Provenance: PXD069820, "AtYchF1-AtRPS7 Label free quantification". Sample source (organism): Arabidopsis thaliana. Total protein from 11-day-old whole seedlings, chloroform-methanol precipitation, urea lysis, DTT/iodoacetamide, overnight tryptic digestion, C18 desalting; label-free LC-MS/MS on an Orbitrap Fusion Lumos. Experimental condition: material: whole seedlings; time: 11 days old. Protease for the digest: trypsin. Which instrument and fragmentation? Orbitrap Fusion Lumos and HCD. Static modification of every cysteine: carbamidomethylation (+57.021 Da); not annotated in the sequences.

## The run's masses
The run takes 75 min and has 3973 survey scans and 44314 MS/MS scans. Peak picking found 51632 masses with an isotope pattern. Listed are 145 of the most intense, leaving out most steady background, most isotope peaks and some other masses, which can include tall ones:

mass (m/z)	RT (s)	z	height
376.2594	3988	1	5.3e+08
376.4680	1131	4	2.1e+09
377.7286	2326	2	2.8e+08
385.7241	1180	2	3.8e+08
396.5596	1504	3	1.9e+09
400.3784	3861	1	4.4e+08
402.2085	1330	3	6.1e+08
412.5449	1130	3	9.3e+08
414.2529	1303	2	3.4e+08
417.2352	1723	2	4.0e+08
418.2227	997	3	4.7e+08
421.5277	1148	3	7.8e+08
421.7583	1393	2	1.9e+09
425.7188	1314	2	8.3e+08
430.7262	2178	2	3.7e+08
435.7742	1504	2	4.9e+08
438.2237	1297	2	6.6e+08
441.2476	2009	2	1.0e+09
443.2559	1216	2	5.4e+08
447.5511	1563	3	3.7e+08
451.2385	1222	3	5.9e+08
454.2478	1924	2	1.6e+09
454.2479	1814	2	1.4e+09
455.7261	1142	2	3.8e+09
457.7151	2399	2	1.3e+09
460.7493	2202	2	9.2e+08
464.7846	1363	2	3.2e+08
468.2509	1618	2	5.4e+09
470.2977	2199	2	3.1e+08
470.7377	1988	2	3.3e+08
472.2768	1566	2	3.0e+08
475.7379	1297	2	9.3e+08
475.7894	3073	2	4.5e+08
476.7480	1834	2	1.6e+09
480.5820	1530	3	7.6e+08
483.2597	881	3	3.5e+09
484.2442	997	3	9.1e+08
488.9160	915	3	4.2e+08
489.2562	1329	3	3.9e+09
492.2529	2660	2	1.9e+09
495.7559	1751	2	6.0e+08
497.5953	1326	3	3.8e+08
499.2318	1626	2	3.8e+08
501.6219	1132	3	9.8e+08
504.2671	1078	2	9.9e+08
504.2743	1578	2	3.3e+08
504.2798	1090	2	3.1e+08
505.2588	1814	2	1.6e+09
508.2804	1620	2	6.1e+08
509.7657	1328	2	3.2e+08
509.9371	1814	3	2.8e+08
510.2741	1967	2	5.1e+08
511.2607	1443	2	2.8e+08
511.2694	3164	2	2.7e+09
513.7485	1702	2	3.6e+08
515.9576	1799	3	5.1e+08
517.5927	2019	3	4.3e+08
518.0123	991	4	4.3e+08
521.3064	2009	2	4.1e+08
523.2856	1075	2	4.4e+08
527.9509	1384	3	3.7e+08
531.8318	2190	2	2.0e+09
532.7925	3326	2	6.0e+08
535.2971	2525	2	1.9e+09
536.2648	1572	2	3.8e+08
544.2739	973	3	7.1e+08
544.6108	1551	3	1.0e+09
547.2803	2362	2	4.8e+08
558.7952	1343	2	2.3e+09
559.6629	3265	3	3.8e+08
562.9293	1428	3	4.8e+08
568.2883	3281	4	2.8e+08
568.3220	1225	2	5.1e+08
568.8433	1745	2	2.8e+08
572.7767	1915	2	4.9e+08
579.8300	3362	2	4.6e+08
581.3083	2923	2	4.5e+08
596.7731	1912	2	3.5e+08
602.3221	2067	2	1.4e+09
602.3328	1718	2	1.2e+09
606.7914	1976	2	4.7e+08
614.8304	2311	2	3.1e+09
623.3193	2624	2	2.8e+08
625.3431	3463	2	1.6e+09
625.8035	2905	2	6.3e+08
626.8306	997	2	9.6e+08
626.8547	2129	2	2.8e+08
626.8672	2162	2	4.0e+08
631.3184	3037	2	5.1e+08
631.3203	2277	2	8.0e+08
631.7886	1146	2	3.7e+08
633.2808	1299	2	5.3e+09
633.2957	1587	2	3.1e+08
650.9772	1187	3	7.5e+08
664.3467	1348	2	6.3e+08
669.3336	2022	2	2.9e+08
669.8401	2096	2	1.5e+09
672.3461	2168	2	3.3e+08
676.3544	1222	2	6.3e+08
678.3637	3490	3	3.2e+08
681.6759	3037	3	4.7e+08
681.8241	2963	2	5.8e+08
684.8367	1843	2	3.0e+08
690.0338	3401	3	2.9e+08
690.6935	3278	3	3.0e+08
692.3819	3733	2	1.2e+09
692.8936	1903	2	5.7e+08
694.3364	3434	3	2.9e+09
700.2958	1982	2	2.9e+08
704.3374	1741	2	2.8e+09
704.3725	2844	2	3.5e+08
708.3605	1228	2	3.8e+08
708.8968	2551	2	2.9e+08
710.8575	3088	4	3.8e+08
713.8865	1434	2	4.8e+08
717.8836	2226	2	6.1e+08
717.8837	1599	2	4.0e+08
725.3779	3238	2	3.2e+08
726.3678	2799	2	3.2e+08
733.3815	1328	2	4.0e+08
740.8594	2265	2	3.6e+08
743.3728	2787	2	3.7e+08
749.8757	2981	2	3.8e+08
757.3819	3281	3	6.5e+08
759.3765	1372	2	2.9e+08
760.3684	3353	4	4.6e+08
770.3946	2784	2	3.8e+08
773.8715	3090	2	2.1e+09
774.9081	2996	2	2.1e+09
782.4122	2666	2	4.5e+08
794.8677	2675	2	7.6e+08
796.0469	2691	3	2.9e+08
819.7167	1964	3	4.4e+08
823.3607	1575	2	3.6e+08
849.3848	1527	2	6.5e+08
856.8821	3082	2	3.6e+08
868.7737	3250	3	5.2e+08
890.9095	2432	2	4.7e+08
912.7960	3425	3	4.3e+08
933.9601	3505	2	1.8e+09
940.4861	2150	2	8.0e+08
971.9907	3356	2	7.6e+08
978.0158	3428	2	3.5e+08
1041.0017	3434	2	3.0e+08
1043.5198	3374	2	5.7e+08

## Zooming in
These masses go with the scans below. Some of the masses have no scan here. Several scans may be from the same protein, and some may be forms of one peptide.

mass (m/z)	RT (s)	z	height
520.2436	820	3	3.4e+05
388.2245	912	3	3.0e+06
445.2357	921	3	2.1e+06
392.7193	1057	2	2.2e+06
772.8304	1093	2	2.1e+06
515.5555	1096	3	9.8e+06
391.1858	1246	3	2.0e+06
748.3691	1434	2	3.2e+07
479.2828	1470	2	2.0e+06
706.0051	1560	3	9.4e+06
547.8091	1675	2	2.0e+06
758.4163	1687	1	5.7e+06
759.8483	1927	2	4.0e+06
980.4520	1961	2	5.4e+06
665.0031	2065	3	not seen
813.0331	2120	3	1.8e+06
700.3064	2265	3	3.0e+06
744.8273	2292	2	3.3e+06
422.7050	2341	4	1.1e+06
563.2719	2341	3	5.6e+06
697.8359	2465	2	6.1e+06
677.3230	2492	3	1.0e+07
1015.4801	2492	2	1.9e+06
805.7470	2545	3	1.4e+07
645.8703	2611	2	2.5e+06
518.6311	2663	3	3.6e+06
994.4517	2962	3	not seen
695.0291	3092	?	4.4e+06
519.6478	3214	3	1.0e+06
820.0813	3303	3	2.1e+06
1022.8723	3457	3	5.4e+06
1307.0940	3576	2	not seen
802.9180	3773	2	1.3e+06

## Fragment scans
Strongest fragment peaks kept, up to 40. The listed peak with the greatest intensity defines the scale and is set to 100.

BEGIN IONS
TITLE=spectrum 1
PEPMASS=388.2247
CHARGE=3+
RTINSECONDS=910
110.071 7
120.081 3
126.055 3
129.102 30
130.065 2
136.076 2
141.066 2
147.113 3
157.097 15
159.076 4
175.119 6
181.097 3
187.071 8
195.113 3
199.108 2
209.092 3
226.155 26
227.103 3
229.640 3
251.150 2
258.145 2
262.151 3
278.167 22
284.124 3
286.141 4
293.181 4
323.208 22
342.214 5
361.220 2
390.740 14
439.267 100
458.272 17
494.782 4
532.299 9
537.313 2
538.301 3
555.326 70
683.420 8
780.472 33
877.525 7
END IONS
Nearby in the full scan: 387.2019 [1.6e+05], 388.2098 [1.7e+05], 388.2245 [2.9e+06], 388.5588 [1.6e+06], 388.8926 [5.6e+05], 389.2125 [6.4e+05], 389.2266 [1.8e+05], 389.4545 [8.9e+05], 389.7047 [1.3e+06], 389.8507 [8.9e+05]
Assignments:
  175.119 y1
  262.151 y2
  361.220 y3
  458.272 y4
  229.640 y4(2+)
  555.326 y5
  278.167 y5(2+)
  683.420 y6
  342.214 y6(2+)
  780.472 y7
  390.740 y7(2+)
  877.525 y8
  439.267 y8(2+)
  293.181 y8(3+)
  532.299 y10(2+)
  157.097 b2
  286.141 b3
  494.782 b10(2+)
  537.313 y5-18
  538.301 y5-17
  129.102 a2
  258.145 a3
  159.076 internal GE-28
  187.071 internal GE
  195.113 internal PP
  199.108 internal EP-28
  209.092 internal EP-18
  226.155 internal PK
  227.103 internal EP
  284.124 internal GEP
  323.208 internal PPK
Interpretation: VGEPPKPPVSR
P(correct): 0.99
Could also be: none
Source protein: NIG (AXX17_At4g15140, A0A178V2M7)

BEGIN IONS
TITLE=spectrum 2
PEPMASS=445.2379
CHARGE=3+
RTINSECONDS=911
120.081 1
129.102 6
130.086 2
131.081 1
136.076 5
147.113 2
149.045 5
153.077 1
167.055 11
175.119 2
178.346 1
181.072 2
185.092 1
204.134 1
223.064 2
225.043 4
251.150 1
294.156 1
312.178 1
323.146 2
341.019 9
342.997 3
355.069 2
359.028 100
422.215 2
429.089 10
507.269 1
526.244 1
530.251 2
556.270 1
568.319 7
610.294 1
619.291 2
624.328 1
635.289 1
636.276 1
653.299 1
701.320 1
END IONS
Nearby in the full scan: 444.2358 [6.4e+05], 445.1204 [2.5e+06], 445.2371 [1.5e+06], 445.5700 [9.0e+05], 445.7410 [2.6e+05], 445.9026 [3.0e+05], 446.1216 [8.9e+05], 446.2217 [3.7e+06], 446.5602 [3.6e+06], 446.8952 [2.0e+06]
Assignments:
  147.113 y1
  568.319 y6
  181.072 b1
  294.156 b2
  653.299 b6
  129.102 y1-18
  130.086 y1-17
  635.289 b6-18
  636.276 b6-17
  153.077 a1
Interpretation: (carb)-HITGSNIGGHAVK
P(correct): 0.35
Could also be: none
Source protein: Cathepsin B-like protease 3 (CATHB3, Q94K85), if the peptide is right

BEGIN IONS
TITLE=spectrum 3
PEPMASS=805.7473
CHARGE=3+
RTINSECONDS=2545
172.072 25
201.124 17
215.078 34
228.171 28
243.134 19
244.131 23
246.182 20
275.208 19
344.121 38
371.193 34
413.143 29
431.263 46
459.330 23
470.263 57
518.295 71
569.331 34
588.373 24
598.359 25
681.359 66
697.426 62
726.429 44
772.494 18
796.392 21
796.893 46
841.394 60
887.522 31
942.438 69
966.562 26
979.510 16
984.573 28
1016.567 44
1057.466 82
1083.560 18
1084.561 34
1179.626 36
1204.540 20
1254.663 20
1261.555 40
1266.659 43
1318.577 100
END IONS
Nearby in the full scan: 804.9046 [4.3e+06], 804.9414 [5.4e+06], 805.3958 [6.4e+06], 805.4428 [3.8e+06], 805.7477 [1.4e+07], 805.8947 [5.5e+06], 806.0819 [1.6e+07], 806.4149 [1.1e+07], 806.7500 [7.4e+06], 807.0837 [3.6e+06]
Assignments:
  246.182 y2
  431.263 y4
  518.295 y5
  681.359 y6
  841.394 y7
  942.438 y8
  1057.466 y9
  1204.540 y10
  1261.555 y11
  1318.577 y12
  228.171 b2
  598.359 b6
  697.426 b7
  984.573 b10
  966.562 b10-18
  569.331 b12-17(2+)
  201.124 internal VT
  371.193 internal PTTA
  470.263 internal PTTAV
Interpretation: VKPTTAVVTSLGGFDTCYSGQVK
P(correct): 0.99
Could also be: none
Source protein: Eukaryotic aspartyl protease family protein (MOJ9.20, F4K5B9)

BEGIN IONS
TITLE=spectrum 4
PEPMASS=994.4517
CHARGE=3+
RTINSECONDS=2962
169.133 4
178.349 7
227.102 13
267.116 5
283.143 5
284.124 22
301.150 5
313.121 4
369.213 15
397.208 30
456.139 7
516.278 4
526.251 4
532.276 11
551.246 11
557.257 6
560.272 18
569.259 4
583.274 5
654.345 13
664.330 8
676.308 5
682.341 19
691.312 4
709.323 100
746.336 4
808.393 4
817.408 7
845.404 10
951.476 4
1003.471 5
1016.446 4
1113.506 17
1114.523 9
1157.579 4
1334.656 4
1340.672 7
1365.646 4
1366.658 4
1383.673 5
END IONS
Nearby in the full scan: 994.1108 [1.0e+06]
Assignments:
  516.278 y5
  676.308 y6
  1016.446 y10
  1113.506 y11
  557.257 y11(2+)
  283.143 a2
Interpretation: FYAYYKDFDIEGCPVPGPADCPANSK
P(correct): 0.60
Could also be: none
Source protein: Probable xyloglucan endotransglucosylase/hydrolase protein 7 (XTH7, Q8LER3), if the peptide is right

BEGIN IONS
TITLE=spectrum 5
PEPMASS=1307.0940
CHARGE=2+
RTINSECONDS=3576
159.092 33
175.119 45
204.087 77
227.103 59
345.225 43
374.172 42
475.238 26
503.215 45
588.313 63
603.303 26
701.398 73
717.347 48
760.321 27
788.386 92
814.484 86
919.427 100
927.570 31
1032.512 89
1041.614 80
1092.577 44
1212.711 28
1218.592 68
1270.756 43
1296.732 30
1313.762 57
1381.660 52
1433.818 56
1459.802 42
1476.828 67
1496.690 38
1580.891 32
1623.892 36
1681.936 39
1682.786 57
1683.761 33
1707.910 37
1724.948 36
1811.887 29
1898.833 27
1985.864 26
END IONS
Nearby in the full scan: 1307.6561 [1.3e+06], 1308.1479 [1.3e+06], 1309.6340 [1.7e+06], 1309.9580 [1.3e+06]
Assignments:
  175.119 y1
  475.238 y3
  603.303 y4
  717.347 y5
  788.386 y6
  919.427 y7
  1032.512 y8
  1218.592 y9
  1381.660 y10
  1496.690 y11
  1898.833 y15
  1985.864 y16
  159.092 imm(W)
Interpretation: LIGWGTSSEGEDYWLMANQWNR
P(correct): 0.99
Could also be: none
Source protein: Cathepsin B-like protease 3 (CATHB3, Q94K85)

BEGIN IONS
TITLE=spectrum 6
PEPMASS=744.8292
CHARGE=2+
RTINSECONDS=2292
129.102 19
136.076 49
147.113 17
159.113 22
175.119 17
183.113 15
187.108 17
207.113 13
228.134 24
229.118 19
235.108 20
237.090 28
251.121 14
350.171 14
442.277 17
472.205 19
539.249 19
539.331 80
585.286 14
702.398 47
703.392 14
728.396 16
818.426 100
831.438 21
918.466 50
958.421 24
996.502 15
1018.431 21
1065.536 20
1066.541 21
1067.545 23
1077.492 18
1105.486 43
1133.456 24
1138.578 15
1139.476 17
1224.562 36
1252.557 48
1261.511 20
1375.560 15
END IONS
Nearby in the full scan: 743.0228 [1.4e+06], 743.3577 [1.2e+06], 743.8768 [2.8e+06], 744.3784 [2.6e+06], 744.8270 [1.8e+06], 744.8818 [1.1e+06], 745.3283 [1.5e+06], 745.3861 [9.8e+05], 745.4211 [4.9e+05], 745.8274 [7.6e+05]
Assignments:
  237.090 y2
  1018.431 y8
  1133.456 y9
  1261.511 y10
  1375.560 y11
  228.134 b2
  958.421 b8
  1105.486 b9
  1252.557 b10
  1077.492 a9
  1224.562 a10
Interpretation: INQDTDRDFFMS
P(correct): 0.99
Could also be: none
Source protein: ATP-dependent Clp protease proteolytic subunit 5, chloroplastic (CLPP5, Q9S834)

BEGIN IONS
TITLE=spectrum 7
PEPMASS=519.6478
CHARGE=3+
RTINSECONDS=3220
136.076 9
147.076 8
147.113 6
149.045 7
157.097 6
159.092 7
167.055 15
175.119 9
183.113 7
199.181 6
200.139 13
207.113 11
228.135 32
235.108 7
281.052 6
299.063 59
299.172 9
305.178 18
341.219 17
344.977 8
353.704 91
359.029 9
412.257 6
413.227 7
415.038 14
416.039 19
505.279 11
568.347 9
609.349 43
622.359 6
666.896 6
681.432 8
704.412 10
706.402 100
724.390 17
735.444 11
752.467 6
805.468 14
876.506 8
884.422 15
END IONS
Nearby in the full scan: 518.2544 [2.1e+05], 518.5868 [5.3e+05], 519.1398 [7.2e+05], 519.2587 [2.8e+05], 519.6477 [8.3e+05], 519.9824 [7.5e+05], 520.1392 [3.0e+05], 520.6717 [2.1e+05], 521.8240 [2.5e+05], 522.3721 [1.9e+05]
Assignments:
  175.119 y1
  413.227 y3
  609.349 y5
  305.178 y5(2+)
  706.402 y6
  353.704 y6(2+)
  805.468 y7
  876.506 y8
  228.135 b2
  341.219 b3
  568.347 b5
  681.432 b6
  752.467 b7
  735.444 b7-17
  200.139 a2
  299.172 internal NLA
  412.257 internal LNLA
Interpretation: LNLLNLAVPPVTHR
P(correct): 0.99
Could also be: none
Source protein: Beta-glucosidase 42 (BGLU42, Q9FIW4)

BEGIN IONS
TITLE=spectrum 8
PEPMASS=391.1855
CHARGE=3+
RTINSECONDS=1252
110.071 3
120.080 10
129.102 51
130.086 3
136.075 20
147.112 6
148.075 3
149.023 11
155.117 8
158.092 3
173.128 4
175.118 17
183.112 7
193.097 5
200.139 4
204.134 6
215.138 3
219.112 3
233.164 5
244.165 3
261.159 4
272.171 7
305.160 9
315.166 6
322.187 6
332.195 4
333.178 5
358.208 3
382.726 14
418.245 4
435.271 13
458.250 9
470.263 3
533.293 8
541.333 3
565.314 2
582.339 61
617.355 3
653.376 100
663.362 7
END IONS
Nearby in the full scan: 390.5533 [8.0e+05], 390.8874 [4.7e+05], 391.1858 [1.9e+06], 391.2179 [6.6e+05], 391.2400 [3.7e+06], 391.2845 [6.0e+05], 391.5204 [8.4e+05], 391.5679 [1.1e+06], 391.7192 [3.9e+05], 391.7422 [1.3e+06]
Assignments: no assignments
Interpretation: unassigned

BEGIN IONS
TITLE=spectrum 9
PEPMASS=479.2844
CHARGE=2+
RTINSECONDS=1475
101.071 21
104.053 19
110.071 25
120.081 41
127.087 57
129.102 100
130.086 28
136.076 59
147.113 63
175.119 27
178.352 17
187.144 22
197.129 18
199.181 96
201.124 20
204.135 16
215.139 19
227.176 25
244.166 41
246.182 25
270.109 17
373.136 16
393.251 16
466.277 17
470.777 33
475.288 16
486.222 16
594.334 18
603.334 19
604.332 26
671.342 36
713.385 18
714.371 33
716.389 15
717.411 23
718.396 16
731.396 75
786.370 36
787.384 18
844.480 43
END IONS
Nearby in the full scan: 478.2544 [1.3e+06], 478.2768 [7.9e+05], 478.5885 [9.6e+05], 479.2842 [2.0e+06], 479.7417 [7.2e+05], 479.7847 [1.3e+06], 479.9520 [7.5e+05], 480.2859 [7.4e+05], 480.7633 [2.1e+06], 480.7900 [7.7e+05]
Assignments:
  147.113 y1
  246.182 y2
  603.334 y5
  731.396 y6
  844.480 y7
  227.176 b2
  129.102 y1-18
  130.086 y1-17
  713.385 y6-18
  714.371 y6-17
  199.181 a2
  470.777 precursor-17(2+)
  373.136 internal QDE
  486.222 internal LQDE
  101.071 imm(Q)
Interpretation: ILQDEIVK
P(correct): 0.99
Could also be: none
Source protein: Cathepsin B-like protease 3 (CATHB3, Q94K85)

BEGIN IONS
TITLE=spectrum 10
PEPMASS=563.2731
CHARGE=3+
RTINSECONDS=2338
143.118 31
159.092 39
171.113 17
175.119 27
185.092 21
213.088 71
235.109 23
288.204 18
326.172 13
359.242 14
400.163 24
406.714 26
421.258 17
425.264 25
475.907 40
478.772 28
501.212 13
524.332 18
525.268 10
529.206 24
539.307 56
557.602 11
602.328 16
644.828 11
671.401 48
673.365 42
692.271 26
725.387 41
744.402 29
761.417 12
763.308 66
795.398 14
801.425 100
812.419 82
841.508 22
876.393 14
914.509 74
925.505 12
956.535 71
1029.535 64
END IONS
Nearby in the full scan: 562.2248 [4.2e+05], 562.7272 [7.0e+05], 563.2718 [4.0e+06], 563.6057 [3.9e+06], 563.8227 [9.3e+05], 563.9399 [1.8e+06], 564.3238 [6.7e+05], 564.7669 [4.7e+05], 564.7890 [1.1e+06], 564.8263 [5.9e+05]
Assignments:
  175.119 y1
  288.204 y2
  425.264 y3
  539.307 y4
  725.387 y5
  812.419 y6
  406.714 y6(2+)
  925.505 y7
  644.828 y10(2+)
  475.907 y11(3+)
  400.163 b3
  529.206 b4
  692.271 b5
  763.308 b6
  876.393 b7
  795.398 y6-17
  235.109 a2
  501.212 a4
  557.602 precursor-17(3+)
  159.092 imm(W)
Interpretation: DFHEYAISWNHLR
P(correct): 0.99
Could also be: none
Source protein: Probable xyloglucan endotransglucosylase/hydrolase protein 7 (XTH7, Q8LER3)
Probably co-isolated: AVDGIFHVLR, 2+, precursor 563.82. Ions: b2 171.113, y4 524.332, y5 671.401, y7 841.508, y8 956.535

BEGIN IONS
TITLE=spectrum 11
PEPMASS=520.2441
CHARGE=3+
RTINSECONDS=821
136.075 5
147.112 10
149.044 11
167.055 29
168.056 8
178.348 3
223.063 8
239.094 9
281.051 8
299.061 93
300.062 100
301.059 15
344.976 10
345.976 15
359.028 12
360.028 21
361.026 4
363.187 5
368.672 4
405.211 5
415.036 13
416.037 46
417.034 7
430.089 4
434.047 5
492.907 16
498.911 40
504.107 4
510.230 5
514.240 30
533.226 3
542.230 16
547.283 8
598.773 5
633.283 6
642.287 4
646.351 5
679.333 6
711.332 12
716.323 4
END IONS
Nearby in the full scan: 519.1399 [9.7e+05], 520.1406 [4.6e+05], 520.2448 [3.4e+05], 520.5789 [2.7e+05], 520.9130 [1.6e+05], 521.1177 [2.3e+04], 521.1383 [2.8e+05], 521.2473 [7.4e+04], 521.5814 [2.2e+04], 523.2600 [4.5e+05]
Assignments:
  147.112 y1
  363.187 y3
  711.332 y12(2+)
  368.672 b6(2+)
  542.230 b9(2+)
  598.773 b10(2+)
  642.287 b11(2+)
  679.333 y12-64(2+)
  533.226 b9-18(2+)
  633.283 b11-18(2+)
  498.911 precursor-64(3+)
  514.240 precursor-18(3+)
Interpretation: HTRPEDM(ox)AEISEK
P(correct): 0.99
Could also be: none
Source protein: Outer envelope protein 61 (OEP61, B7ZWR6)

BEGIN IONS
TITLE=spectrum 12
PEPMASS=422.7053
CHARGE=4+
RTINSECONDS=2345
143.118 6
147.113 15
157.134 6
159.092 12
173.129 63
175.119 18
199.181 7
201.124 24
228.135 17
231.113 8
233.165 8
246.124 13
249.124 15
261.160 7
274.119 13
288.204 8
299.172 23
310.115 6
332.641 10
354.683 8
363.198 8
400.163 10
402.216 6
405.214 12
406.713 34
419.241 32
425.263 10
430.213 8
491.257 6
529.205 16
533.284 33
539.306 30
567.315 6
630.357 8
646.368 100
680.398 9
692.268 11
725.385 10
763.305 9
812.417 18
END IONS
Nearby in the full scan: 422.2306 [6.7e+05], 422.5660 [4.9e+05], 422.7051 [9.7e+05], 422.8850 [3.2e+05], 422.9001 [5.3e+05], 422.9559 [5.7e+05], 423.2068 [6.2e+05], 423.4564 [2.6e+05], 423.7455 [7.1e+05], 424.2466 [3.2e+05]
Same neutral mass as scan 10, in a different charge state and at about the same time. Recurring here: that scan's b6, y1, y2, y3, y4, y5, y6 and y6(2+).
Assignments:
  175.119 y1
  288.204 y2
  425.263 y3
  539.306 y4
  725.385 y5
  363.198 y5(2+)
  812.417 y6
  406.713 y6(2+)
  400.163 b3
  529.205 b4
  692.268 b5
  763.305 b6
  354.683 y5-17(2+)
  159.092 imm(W)
Interpretation: DFHEYAISWNHLR
P(correct): 0.99
Could also be: none
Source protein: Probable xyloglucan endotransglucosylase/hydrolase protein 7 (XTH7, Q8LER3)

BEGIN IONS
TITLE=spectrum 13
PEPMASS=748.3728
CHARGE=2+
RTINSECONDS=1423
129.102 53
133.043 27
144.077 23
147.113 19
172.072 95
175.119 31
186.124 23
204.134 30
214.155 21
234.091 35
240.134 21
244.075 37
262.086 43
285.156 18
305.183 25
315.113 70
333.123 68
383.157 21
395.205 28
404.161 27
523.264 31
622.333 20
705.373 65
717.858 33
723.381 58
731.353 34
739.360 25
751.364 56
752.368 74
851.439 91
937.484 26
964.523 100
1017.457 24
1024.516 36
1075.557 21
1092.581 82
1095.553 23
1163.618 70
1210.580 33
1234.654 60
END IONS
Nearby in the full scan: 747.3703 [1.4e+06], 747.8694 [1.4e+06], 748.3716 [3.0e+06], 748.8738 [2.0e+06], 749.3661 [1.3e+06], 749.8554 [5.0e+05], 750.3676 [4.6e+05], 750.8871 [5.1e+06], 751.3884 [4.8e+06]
Assignments:
  175.119 y1
  395.205 y3
  523.264 y4
  622.333 y5
  723.381 y6
  851.439 y7
  964.523 y8
  1092.581 y9
  1163.618 y10
  1234.654 y11
  262.086 b2
  333.123 b3
  404.161 b4
  705.373 y6-18
  1075.557 y9-17
  244.075 b2-18
  315.113 b3-18
  133.043 a1
  234.091 a2
  739.360 precursor-18(2+)
  285.156 internal VQG
Interpretation: CTAAQLQTVQGYR
P(correct): 0.99
Could also be: none
Source protein: Pectin acetylesterase 11 (PAE11, Q9FH82)

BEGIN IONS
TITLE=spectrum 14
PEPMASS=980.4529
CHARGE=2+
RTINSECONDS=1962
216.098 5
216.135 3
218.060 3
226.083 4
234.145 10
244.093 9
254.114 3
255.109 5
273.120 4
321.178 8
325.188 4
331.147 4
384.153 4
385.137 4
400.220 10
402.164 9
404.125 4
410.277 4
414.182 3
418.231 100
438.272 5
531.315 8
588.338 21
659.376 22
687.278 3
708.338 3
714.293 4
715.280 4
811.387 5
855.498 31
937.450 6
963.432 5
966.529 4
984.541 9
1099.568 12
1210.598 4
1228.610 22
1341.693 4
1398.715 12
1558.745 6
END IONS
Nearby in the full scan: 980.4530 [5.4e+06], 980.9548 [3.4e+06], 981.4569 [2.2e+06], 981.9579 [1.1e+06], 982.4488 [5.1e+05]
Assignments:
  234.145 y2
  321.178 y3
  418.231 y4
  531.315 y5
  588.338 y6
  659.376 y7
  855.498 y9
  984.541 y10
  1099.568 y11
  1228.610 y12
  1341.693 y13
  1398.715 y14
  1558.745 y15
  273.120 b3
  402.164 b4
  216.135 y2-18
  400.220 y4-18
  966.529 y10-18
  1210.598 y12-18
  255.109 b3-18
  384.153 b4-18
  385.137 b4-17
  714.293 b7-18
  715.280 b7-17
  216.098 internal TN
  218.060 internal CG
  226.083 internal NE-18
  244.093 internal NE
  325.188 internal PVAG
  331.147 internal CGI
  404.125 internal NEC
  438.272 internal PVAGL
Interpretation: GTNECGIEDEPVAGLPSSK
P(correct): 0.99
Could also be: none
Source protein: Cathepsin B-like protease 3 (CATHB3, Q94K85)

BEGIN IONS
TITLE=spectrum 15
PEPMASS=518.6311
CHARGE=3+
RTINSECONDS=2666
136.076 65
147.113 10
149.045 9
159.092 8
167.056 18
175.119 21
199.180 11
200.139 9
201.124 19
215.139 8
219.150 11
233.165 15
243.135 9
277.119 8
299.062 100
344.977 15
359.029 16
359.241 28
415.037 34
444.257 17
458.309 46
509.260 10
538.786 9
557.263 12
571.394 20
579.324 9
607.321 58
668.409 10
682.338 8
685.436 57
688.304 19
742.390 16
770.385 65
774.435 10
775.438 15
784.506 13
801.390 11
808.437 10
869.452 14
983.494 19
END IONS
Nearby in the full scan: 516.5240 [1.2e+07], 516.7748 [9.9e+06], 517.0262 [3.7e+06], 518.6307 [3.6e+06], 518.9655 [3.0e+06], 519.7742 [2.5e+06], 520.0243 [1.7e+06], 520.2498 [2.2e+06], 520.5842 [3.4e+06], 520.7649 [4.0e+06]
Assignments:
  175.119 y1
  359.241 y3
  458.309 y4
  571.394 y5
  685.436 y6
  784.506 y7
  444.257 b4
  607.321 b5
  770.385 b6
  869.452 b7
  983.494 b8
  668.409 y6-17
  579.324 a5
  742.390 a6
  201.124 internal SL
  136.076 imm(Y)
Interpretation: RSSLYYVNLVAIR
P(correct): 0.99
Could also be: none
Source protein: Eukaryotic aspartyl protease family protein (MOJ9.20, F4K5B9)

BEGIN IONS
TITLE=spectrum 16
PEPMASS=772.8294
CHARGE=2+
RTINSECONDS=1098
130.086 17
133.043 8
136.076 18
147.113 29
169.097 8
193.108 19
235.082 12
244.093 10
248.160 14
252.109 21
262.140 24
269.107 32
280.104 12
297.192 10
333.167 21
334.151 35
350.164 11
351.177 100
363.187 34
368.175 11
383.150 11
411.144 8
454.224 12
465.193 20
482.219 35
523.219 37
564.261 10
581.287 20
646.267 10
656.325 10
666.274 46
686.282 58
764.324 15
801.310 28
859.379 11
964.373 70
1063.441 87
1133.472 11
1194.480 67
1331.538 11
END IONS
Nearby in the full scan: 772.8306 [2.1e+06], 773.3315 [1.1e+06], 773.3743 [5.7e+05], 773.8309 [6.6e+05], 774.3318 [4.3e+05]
Assignments:
  147.113 y1
  262.140 y2
  363.187 y3
  523.219 y4
  686.282 y5
  801.310 y6
  964.373 y7
  1063.441 y8
  1194.480 y9
  1331.538 y10
  666.274 y10(2+)
  351.177 b3
  482.219 b4
  581.287 b5
  859.379 b7
  130.086 y1-17
  333.167 b3-18
  334.151 b3-17
  465.193 b4-17
  564.261 b5-17
  454.224 a4
  764.324 precursor-17(2+)
  252.109 internal NH
  269.107 internal HM
  368.175 internal HMV
  383.150 internal NHM
  133.043 imm(C(cam))
  136.076 imm(Y)
Interpretation: VNHMVYDYCTDK
P(correct): 0.98
Could also be: none
Source protein: Probable xyloglucan endotransglucosylase/hydrolase protein 7 (XTH7, Q8LER3)

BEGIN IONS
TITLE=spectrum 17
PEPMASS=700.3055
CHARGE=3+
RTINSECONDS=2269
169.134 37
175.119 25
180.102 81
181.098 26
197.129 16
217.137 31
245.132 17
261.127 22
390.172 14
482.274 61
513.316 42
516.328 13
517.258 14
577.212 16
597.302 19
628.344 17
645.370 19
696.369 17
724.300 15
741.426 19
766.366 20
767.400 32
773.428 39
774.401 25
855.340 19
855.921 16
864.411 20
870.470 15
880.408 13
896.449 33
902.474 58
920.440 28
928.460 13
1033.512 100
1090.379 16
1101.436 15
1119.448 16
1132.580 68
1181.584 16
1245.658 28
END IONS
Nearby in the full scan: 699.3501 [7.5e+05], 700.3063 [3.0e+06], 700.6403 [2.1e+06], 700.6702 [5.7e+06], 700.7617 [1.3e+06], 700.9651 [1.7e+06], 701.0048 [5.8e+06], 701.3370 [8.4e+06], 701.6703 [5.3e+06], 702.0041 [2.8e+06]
Assignments:
  482.274 y4
  597.302 y5
  696.369 y6
  767.400 y7
  896.449 y8
  1181.584 y11
  1090.379 b10
Interpretation: YCDGSSFTGDIEAVDPTHK
P(correct): 0.90
Could also be: none
Source protein: Pectin acetylesterase 11 (PAE11, Q9FH82)
Probably co-isolated: LM(ox)EYGNMLVMEQENVKR, 3+, precursor 700.67. Ions: y1 175.119, b2 261.127, b3 390.172, y4 516.328, y5 645.370, b6 724.300, y6 773.428, b7 855.340, y7 902.474, y8 1033.512, y9 1132.580, y10 1245.658

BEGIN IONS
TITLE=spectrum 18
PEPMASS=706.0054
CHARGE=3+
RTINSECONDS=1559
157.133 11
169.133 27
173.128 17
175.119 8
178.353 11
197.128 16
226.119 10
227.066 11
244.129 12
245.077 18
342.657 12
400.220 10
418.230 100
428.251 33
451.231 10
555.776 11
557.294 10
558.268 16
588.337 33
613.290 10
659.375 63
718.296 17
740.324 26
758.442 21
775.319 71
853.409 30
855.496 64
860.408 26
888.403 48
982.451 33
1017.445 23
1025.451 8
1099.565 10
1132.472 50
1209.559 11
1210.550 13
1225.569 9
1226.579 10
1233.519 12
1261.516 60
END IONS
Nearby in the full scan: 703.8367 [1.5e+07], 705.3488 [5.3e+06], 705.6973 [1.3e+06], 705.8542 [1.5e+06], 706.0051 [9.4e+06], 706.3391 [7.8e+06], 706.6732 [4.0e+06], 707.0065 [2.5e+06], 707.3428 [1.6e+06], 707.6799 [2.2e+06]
Against scan 14, this peptide measures about 156.10 Da heavier. The peaks in common include scan 14's y4, y6, y7, y9 and y11. Moved by the same mass: scan 14's b4 to 558.268 (b5 here).
Assignments:
  418.230 y4
  588.337 y6
  659.375 y7
  758.442 y8
  855.496 y9
  428.251 y9(2+)
  1099.565 y11
  558.268 b5
  718.296 b6
  775.319 b7
  888.403 b8
  1017.445 b9
  1132.472 b10
  1261.516 b11
  400.220 y4-18
  860.408 a8
  1233.519 a11
  169.133 internal PV-28
  197.128 internal PV
  227.066 internal ED-18
  245.077 internal ED
Interpretation: RGTNECGIEDEPVAGLPSSK
P(correct): 0.99
Could also be: none
Source protein: Cathepsin B-like protease 3 (CATHB3, Q94K85)
Probably co-isolated: ALDKELSSDFER, 2+, precursor 705.35. Ions: y1 175.119, y3 451.231, b5 557.294, y6 740.324, y7 853.409, y8 982.451, y10 1225.569

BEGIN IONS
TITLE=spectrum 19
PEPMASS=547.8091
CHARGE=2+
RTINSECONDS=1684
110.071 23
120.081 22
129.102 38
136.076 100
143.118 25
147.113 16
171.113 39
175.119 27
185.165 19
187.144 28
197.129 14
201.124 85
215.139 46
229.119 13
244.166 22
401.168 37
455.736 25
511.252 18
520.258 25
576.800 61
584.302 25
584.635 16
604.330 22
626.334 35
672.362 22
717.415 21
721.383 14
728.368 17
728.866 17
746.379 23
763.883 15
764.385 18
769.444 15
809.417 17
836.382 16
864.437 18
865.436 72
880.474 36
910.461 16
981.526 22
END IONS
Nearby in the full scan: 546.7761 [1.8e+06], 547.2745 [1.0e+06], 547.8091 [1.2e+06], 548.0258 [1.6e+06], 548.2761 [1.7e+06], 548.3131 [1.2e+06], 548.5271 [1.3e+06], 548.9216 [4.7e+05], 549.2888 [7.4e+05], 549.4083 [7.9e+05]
Assignments:
  147.113 y1
  604.330 y6
  717.415 y7
  880.474 y8
  981.526 y9
  215.139 b2
  129.102 y1-18
  201.124 y2-17
  197.129 b2-18
  187.144 a2
  136.076 imm(Y)
Interpretation: ITYLESAVAK
P(correct): 0.99
Could also be: none
Source protein: Pectin acetylesterase 11 (PAE11, Q9FH82)

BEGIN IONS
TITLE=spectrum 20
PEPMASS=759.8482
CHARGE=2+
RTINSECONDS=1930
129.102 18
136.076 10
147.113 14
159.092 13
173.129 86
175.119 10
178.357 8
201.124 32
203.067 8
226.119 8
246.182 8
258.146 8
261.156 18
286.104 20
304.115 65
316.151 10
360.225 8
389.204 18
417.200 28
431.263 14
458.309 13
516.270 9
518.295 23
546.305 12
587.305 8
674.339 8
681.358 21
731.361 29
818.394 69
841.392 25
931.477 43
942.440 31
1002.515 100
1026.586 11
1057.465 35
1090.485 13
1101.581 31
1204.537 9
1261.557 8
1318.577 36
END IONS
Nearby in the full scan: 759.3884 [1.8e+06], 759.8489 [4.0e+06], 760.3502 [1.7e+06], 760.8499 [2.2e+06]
Relative to scan 3, the neutral mass is about 896.54 Da lighter. The peaks in common include that scan's y5, y6, y7, y8, y9, y10, y11 and y12.
Assignments:
  147.113 y1
  246.182 y2
  431.263 y4
  518.295 y5
  681.358 y6
  841.392 y7
  942.440 y8
  1057.465 y9
  1204.537 y10
  1261.557 y11
  1318.577 y12
  201.124 b2
  258.146 b3
  129.102 y1-18
  173.129 a2
  136.076 imm(Y)
Interpretation: SLGGFDTCYSGQVK
P(correct): 0.99
Could also be: none
Source protein: Eukaryotic aspartyl protease family protein (MOJ9.20, F4K5B9)

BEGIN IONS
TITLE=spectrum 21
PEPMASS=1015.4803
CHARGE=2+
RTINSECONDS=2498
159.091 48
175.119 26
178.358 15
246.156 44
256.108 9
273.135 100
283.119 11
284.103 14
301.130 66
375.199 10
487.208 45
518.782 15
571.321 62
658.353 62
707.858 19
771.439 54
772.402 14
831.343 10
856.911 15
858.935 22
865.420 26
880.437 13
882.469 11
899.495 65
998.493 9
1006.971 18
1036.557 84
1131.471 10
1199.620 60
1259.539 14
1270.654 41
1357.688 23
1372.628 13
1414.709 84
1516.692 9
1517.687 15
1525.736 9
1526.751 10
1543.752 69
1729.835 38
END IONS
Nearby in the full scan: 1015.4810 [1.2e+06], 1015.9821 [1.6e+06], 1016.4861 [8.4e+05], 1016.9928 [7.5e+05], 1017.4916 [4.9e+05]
Assignments:
  175.119 y1
  246.156 y2
  375.199 y3
  571.321 y5
  658.353 y6
  771.439 y7
  899.495 y8
  1036.557 y9
  518.782 y9(2+)
  1199.620 y10
  1270.654 y11
  1357.688 y12
  1414.709 y13
  707.858 y13(2+)
  1543.752 y14
  1729.835 y15
  865.420 y15(2+)
  301.130 b2
  487.208 b3
  831.343 b7
  1131.471 b9
  882.469 y8-17
  1525.736 y14-18
  856.911 y15-17(2+)
  283.119 b2-18
  284.103 b2-17
  273.135 a2
  1006.971 precursor-17(2+)
  159.091 imm(W)
  1526.751 y14-18 M+1
Interpretation: NWWEGSAYHQLSPVEAR
P(correct): 0.99
Could also be: none
Source protein: Probable xyloglucan endotransglucosylase/hydrolase protein 7 (XTH7, Q8LER3)

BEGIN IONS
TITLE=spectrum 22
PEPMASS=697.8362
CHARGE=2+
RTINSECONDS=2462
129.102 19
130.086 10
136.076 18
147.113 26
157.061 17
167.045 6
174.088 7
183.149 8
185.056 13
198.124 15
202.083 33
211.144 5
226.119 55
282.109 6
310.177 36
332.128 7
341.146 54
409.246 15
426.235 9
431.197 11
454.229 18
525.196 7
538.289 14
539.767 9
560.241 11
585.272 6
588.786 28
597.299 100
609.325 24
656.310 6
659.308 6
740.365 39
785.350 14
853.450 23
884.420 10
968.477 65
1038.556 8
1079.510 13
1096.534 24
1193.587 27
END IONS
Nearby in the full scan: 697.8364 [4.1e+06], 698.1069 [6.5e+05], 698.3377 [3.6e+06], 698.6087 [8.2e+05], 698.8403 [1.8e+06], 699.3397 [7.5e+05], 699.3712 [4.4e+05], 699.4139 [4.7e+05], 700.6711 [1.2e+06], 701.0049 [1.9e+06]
Assignments:
  147.113 y1
  310.177 y2
  409.246 y3
  538.289 y4
  609.325 y5
  740.365 y6
  853.450 y7
  968.477 y8
  1096.534 y9
  1193.587 y10
  597.299 y10(2+)
  202.083 b2
  129.102 y1-18
  130.086 y1-17
  1079.510 y9-17
  539.767 y9-18(2+)
  588.786 y10-17(2+)
  185.056 b2-17
  282.109 b3-17
  525.196 b5-17
  174.088 a2
  198.124 internal PQ-28
  226.119 internal PQ
  332.128 internal MAE
  341.146 internal PQD
  431.197 internal DIMA
  454.229 internal PQDI
  585.272 internal PQDIM
  656.310 internal PQDIMA
  136.076 imm(Y)
Interpretation: SNPQDIMAEVYK
P(correct): 0.99
Could also be: none
Source protein: Cathepsin B-like protease 3 (CATHB3, Q94K85)

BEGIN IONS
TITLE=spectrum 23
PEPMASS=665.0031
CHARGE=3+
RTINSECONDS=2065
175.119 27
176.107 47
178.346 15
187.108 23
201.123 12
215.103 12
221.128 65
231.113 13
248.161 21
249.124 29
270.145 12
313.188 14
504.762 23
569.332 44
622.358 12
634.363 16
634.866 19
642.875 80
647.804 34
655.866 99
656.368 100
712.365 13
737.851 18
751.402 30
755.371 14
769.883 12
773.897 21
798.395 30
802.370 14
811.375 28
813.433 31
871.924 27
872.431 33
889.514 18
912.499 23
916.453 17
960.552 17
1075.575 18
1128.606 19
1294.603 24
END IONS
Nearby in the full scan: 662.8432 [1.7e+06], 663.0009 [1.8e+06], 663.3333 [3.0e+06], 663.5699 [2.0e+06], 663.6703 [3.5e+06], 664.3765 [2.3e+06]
Assignments:
  569.332 y5
  1128.606 y10
  773.897 y14(2+)
Interpretation: SGTSLSSLMSTNEKPPEVK as its M+1 isotope
P(correct): 0.60
Could also be: none
Source protein: NIG (AXX17_At4g15140, A0A178V2M7), if the peptide is right

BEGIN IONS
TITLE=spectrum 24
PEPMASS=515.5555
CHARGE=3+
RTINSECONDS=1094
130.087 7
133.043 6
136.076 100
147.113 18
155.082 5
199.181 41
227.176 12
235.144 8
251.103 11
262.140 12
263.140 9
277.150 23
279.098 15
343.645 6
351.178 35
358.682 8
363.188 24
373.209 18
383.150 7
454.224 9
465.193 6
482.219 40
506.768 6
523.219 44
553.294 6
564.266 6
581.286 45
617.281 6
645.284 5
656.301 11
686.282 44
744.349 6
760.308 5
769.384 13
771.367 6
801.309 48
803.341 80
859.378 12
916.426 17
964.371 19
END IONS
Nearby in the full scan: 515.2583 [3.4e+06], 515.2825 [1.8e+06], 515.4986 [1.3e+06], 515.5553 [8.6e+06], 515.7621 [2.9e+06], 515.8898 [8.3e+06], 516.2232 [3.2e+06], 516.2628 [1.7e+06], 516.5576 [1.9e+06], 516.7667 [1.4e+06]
Same neutral mass as scan 16, at another charge and at about the same time. The peaks in common include scan 16's b7, y1, y2, y3, y4, y5, y6 and y7.
Assignments:
  147.113 y1
  262.140 y2
  363.188 y3
  523.219 y4
  686.282 y5
  343.645 y5(2+)
  801.309 y6
  964.371 y7
  351.178 b3
  482.219 b4
  581.286 b5
  744.349 b6
  859.378 b7
  130.087 y1-17
  465.193 b4-17
  564.266 b5-17
  454.224 a4
  553.294 a5
  235.144 internal VY-28
  251.103 internal YD-28
  263.140 internal VY
  279.098 internal YD
  383.150 internal NHM
  133.043 imm(C(cam))
  136.076 imm(Y)
Interpretation: VNHMVYDYCTDK
P(correct): 0.99
Could also be: none
Source protein: Probable xyloglucan endotransglucosylase/hydrolase protein 7 (XTH7, Q8LER3)
Probably co-isolated: LLGEDEPEK, 2+, precursor 515.26. Ions: b2 227.176, y3 373.209, y5 617.281, y7 803.341, y8 916.426

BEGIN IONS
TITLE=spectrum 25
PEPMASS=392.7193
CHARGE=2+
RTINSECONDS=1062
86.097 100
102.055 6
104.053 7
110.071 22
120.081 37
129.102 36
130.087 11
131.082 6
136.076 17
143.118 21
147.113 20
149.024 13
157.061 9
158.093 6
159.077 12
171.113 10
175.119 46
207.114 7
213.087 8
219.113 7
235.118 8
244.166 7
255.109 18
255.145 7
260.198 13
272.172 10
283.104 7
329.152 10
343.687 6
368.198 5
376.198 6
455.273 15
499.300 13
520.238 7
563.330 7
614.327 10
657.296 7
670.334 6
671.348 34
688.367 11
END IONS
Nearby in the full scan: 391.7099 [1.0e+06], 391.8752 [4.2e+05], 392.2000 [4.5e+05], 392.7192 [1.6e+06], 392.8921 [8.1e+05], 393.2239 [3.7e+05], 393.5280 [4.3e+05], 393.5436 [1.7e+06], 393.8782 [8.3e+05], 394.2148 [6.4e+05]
Assignments:
  175.119 y1
  272.172 y2
  499.300 y4
  614.327 y5
  671.348 y6
  171.113 b2
  158.093 y1-17
  255.145 y2-17
  143.118 a2
  86.097 imm(L/I)
Interpretation: LGDNLPR
P(correct): 0.99
Could also be: none
Source protein: Beta-glucosidase 42 (BGLU42, Q9FIW4)

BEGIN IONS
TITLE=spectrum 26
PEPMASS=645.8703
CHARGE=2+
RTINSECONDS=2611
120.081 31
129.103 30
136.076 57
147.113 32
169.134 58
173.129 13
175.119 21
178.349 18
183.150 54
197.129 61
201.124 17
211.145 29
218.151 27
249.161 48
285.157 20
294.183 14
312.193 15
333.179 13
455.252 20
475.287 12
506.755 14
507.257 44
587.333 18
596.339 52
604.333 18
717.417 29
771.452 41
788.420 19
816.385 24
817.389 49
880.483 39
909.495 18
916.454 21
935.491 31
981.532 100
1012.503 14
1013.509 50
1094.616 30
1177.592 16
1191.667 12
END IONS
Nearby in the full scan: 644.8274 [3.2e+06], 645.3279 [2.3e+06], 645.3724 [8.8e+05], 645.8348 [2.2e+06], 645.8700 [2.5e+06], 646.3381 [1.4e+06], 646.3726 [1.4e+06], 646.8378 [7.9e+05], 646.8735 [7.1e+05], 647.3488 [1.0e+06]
Compared with scan 19, the neutral mass is about 196.12 Da heavier. The peaks in common include that scan's y1, y6, y7, y8 and y9.
Assignments:
  147.113 y1
  218.151 y2
  475.287 y5
  604.333 y6
  717.417 y7
  880.483 y8
  981.532 y9
  1094.616 y10
  1191.667 y11
  596.339 y11(2+)
  197.129 b2
  129.103 y1-18
  201.124 y2-17
  587.333 y11-18(2+)
  169.134 a2
  183.150 internal PI-28
  211.145 internal PI
  294.183 internal PIT-18
  312.193 internal PIT
  136.076 imm(Y)
Interpretation: VPITYLESAVAK
P(correct): 0.99
Could also be: none
Source protein: Pectin acetylesterase 11 (PAE11, Q9FH82)

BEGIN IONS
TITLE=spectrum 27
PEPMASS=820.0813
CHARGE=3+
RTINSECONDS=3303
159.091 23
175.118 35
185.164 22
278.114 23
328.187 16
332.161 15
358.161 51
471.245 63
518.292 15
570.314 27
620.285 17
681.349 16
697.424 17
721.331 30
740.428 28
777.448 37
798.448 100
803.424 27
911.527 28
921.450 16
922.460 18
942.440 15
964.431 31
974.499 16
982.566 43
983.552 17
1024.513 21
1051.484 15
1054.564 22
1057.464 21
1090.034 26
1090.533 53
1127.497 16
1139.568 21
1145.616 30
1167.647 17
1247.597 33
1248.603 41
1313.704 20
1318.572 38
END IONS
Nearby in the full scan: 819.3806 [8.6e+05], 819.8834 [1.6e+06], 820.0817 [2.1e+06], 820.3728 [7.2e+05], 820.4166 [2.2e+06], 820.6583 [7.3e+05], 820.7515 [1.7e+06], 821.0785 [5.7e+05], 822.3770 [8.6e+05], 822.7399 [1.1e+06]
Assignments:
  518.292 y5
  681.349 y6
  942.440 y8
  1057.464 y9
  1318.572 y12
  570.314 b5
  740.428 b7
Interpretation: VK(carb)PTTAVVTSLGGFDTCYSGQVK
P(correct): 0.15
Could also be: (carb)-VKPTTAVVTSLGGFDTCYSGQVK (0.15)
These differ only in where the modification sits.
Source protein: Eukaryotic aspartyl protease family protein (MOJ9.20, F4K5B9), if the peptide is right

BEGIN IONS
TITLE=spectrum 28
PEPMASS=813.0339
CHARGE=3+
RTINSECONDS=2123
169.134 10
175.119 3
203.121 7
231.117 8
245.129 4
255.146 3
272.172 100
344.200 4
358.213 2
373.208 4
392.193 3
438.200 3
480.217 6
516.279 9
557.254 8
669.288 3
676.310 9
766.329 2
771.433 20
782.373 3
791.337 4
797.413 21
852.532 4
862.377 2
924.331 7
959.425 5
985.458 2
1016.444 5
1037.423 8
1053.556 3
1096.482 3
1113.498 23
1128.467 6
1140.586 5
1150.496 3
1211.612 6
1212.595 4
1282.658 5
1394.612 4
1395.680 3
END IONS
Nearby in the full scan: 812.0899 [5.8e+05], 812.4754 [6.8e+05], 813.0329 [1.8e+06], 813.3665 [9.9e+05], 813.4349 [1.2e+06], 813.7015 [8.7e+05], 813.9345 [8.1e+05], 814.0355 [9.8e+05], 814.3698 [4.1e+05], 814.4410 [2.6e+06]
Assignments:
  516.279 y5
  676.310 y6
  791.337 y7
  862.377 y8
  959.425 y9
  480.217 y9(2+)
  1016.444 y10
  1113.498 y11
  557.254 y11(2+)
  669.288 b5
  782.373 b6
  1128.467 b9
  1096.482 y11-17
  438.200 internal PGPAD
Interpretation: YKDFDIEGCPVPGPADCPANSK
P(correct): 0.90
Could also be: none
Source protein: Probable xyloglucan endotransglucosylase/hydrolase protein 7 (XTH7, Q8LER3)

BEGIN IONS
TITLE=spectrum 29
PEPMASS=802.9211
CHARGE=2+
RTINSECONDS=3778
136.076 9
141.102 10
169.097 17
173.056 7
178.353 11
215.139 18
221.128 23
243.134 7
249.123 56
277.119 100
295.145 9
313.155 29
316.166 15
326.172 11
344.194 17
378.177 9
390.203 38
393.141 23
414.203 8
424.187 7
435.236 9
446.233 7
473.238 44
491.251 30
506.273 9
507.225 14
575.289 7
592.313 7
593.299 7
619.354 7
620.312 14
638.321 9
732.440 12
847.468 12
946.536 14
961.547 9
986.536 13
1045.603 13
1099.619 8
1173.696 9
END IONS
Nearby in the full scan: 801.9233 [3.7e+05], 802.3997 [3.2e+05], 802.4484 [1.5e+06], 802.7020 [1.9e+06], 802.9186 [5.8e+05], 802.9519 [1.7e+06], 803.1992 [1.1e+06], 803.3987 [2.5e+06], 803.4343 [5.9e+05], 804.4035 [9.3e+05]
Assignments:
  986.536 y9
  1099.619 y10
  173.056 b1
  393.141 b3
  136.076 imm(Y)
Interpretation: (carb)-EYGLIDGVIMNPLK
P(correct): 0.40
Could also be: none
Source protein: ATP-dependent Clp protease proteolytic subunit 5, chloroplastic (CLPP5, Q9S834), if the peptide is right

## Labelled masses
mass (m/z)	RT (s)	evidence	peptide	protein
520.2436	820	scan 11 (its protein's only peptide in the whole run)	HTRPEDM(ox)AEISEK	OEP61 (rests on one peptide)
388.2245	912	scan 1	VGEPPKPPVSR	NIG (A0A178V2M7)
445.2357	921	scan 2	(carb)-HITGSNIGGHAVK (only a guess)	CATHB3, if the peptide is right
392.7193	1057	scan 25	LGDNLPR	BGLU42
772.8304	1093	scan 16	VNHMVYDYCTDK	XTH7
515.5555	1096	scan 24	VNHMVYDYCTDK	XTH7
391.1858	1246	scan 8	unlabelled	-
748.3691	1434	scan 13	CTAAQLQTVQGYR	PAE11
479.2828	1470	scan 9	ILQDEIVK	CATHB3
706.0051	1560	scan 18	RGTNECGIEDEPVAGLPSSK	CATHB3
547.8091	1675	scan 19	ITYLESAVAK	PAE11
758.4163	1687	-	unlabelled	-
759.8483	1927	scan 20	SLGGFDTCYSGQVK	MOJ9.20
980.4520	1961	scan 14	GTNECGIEDEPVAGLPSSK	CATHB3
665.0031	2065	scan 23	SGTSLSSLMSTNEKPPEVK as its M+1 isotope (uncertain)	NIG (A0A178V2M7), if the peptide is right
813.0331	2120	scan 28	YKDFDIEGCPVPGPADCPANSK	XTH7
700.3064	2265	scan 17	YCDGSSFTGDIEAVDPTHK	PAE11
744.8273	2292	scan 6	INQDTDRDFFMS	CLPP5
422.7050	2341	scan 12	DFHEYAISWNHLR	XTH7
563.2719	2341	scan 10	DFHEYAISWNHLR	XTH7
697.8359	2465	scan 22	SNPQDIMAEVYK	CATHB3
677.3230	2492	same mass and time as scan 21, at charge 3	NWWEGSAYHQLSPVEAR	XTH7
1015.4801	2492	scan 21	NWWEGSAYHQLSPVEAR	XTH7
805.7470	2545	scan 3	VKPTTAVVTSLGGFDTCYSGQVK	MOJ9.20
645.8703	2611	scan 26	VPITYLESAVAK	PAE11
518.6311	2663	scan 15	RSSLYYVNLVAIR	MOJ9.20
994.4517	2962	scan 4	FYAYYKDFDIEGCPVPGPADCPANSK (uncertain)	XTH7, if the peptide is right
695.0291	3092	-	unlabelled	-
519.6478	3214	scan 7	LNLLNLAVPPVTHR	BGLU42
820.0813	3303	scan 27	VK(carb)PTTAVVTSLGGFDTCYSGQVK (only a guess)	MOJ9.20, if the peptide is right
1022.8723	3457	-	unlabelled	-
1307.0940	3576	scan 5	LIGWGTSSEGEDYWLMANQWNR	CATHB3
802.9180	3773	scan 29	(carb)-EYGLIDGVIMNPLK (only a guess)	CLPP5, if the peptide is right

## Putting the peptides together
- Scans 3, 15 and 20: 3 peptides of Eukaryotic aspartyl protease family protein (MOJ9.20, F4K5B9). These scans cover residues 296-308 and 358-380 of its 455 residues. Scan 27 may belong here too.
- Scans 5, 9, 14, 18 and 22: 5 peptides of Cathepsin B-like protease 3 (CATHB3, Q94K85). These scans cover residues 42-49, 242-253, 290-311 and 323-342 of its 359 residues. Scan 2 may belong here too.
- Scans 7 and 25: 2 peptides of Beta-glucosidase 42 (BGLU42, Q9FIW4). These scans cover residues 5-18 and 289-295 of its 490 residues.
- Scans 10, 12, 16, 21, 24 and 28: 4 peptides of Probable xyloglucan endotransglucosylase/hydrolase protein 7 (XTH7, Q8LER3). These scans cover residues 150-162, 223-261 and 268-279 of its 293 residues. Scan 4 may belong here too.
- Scans 13, 17, 19 and 26: 4 peptides of Pectin acetylesterase 11 (PAE11, Q9FH82). These scans cover residues 24-35, 120-138 and 296-308 of its 391 residues.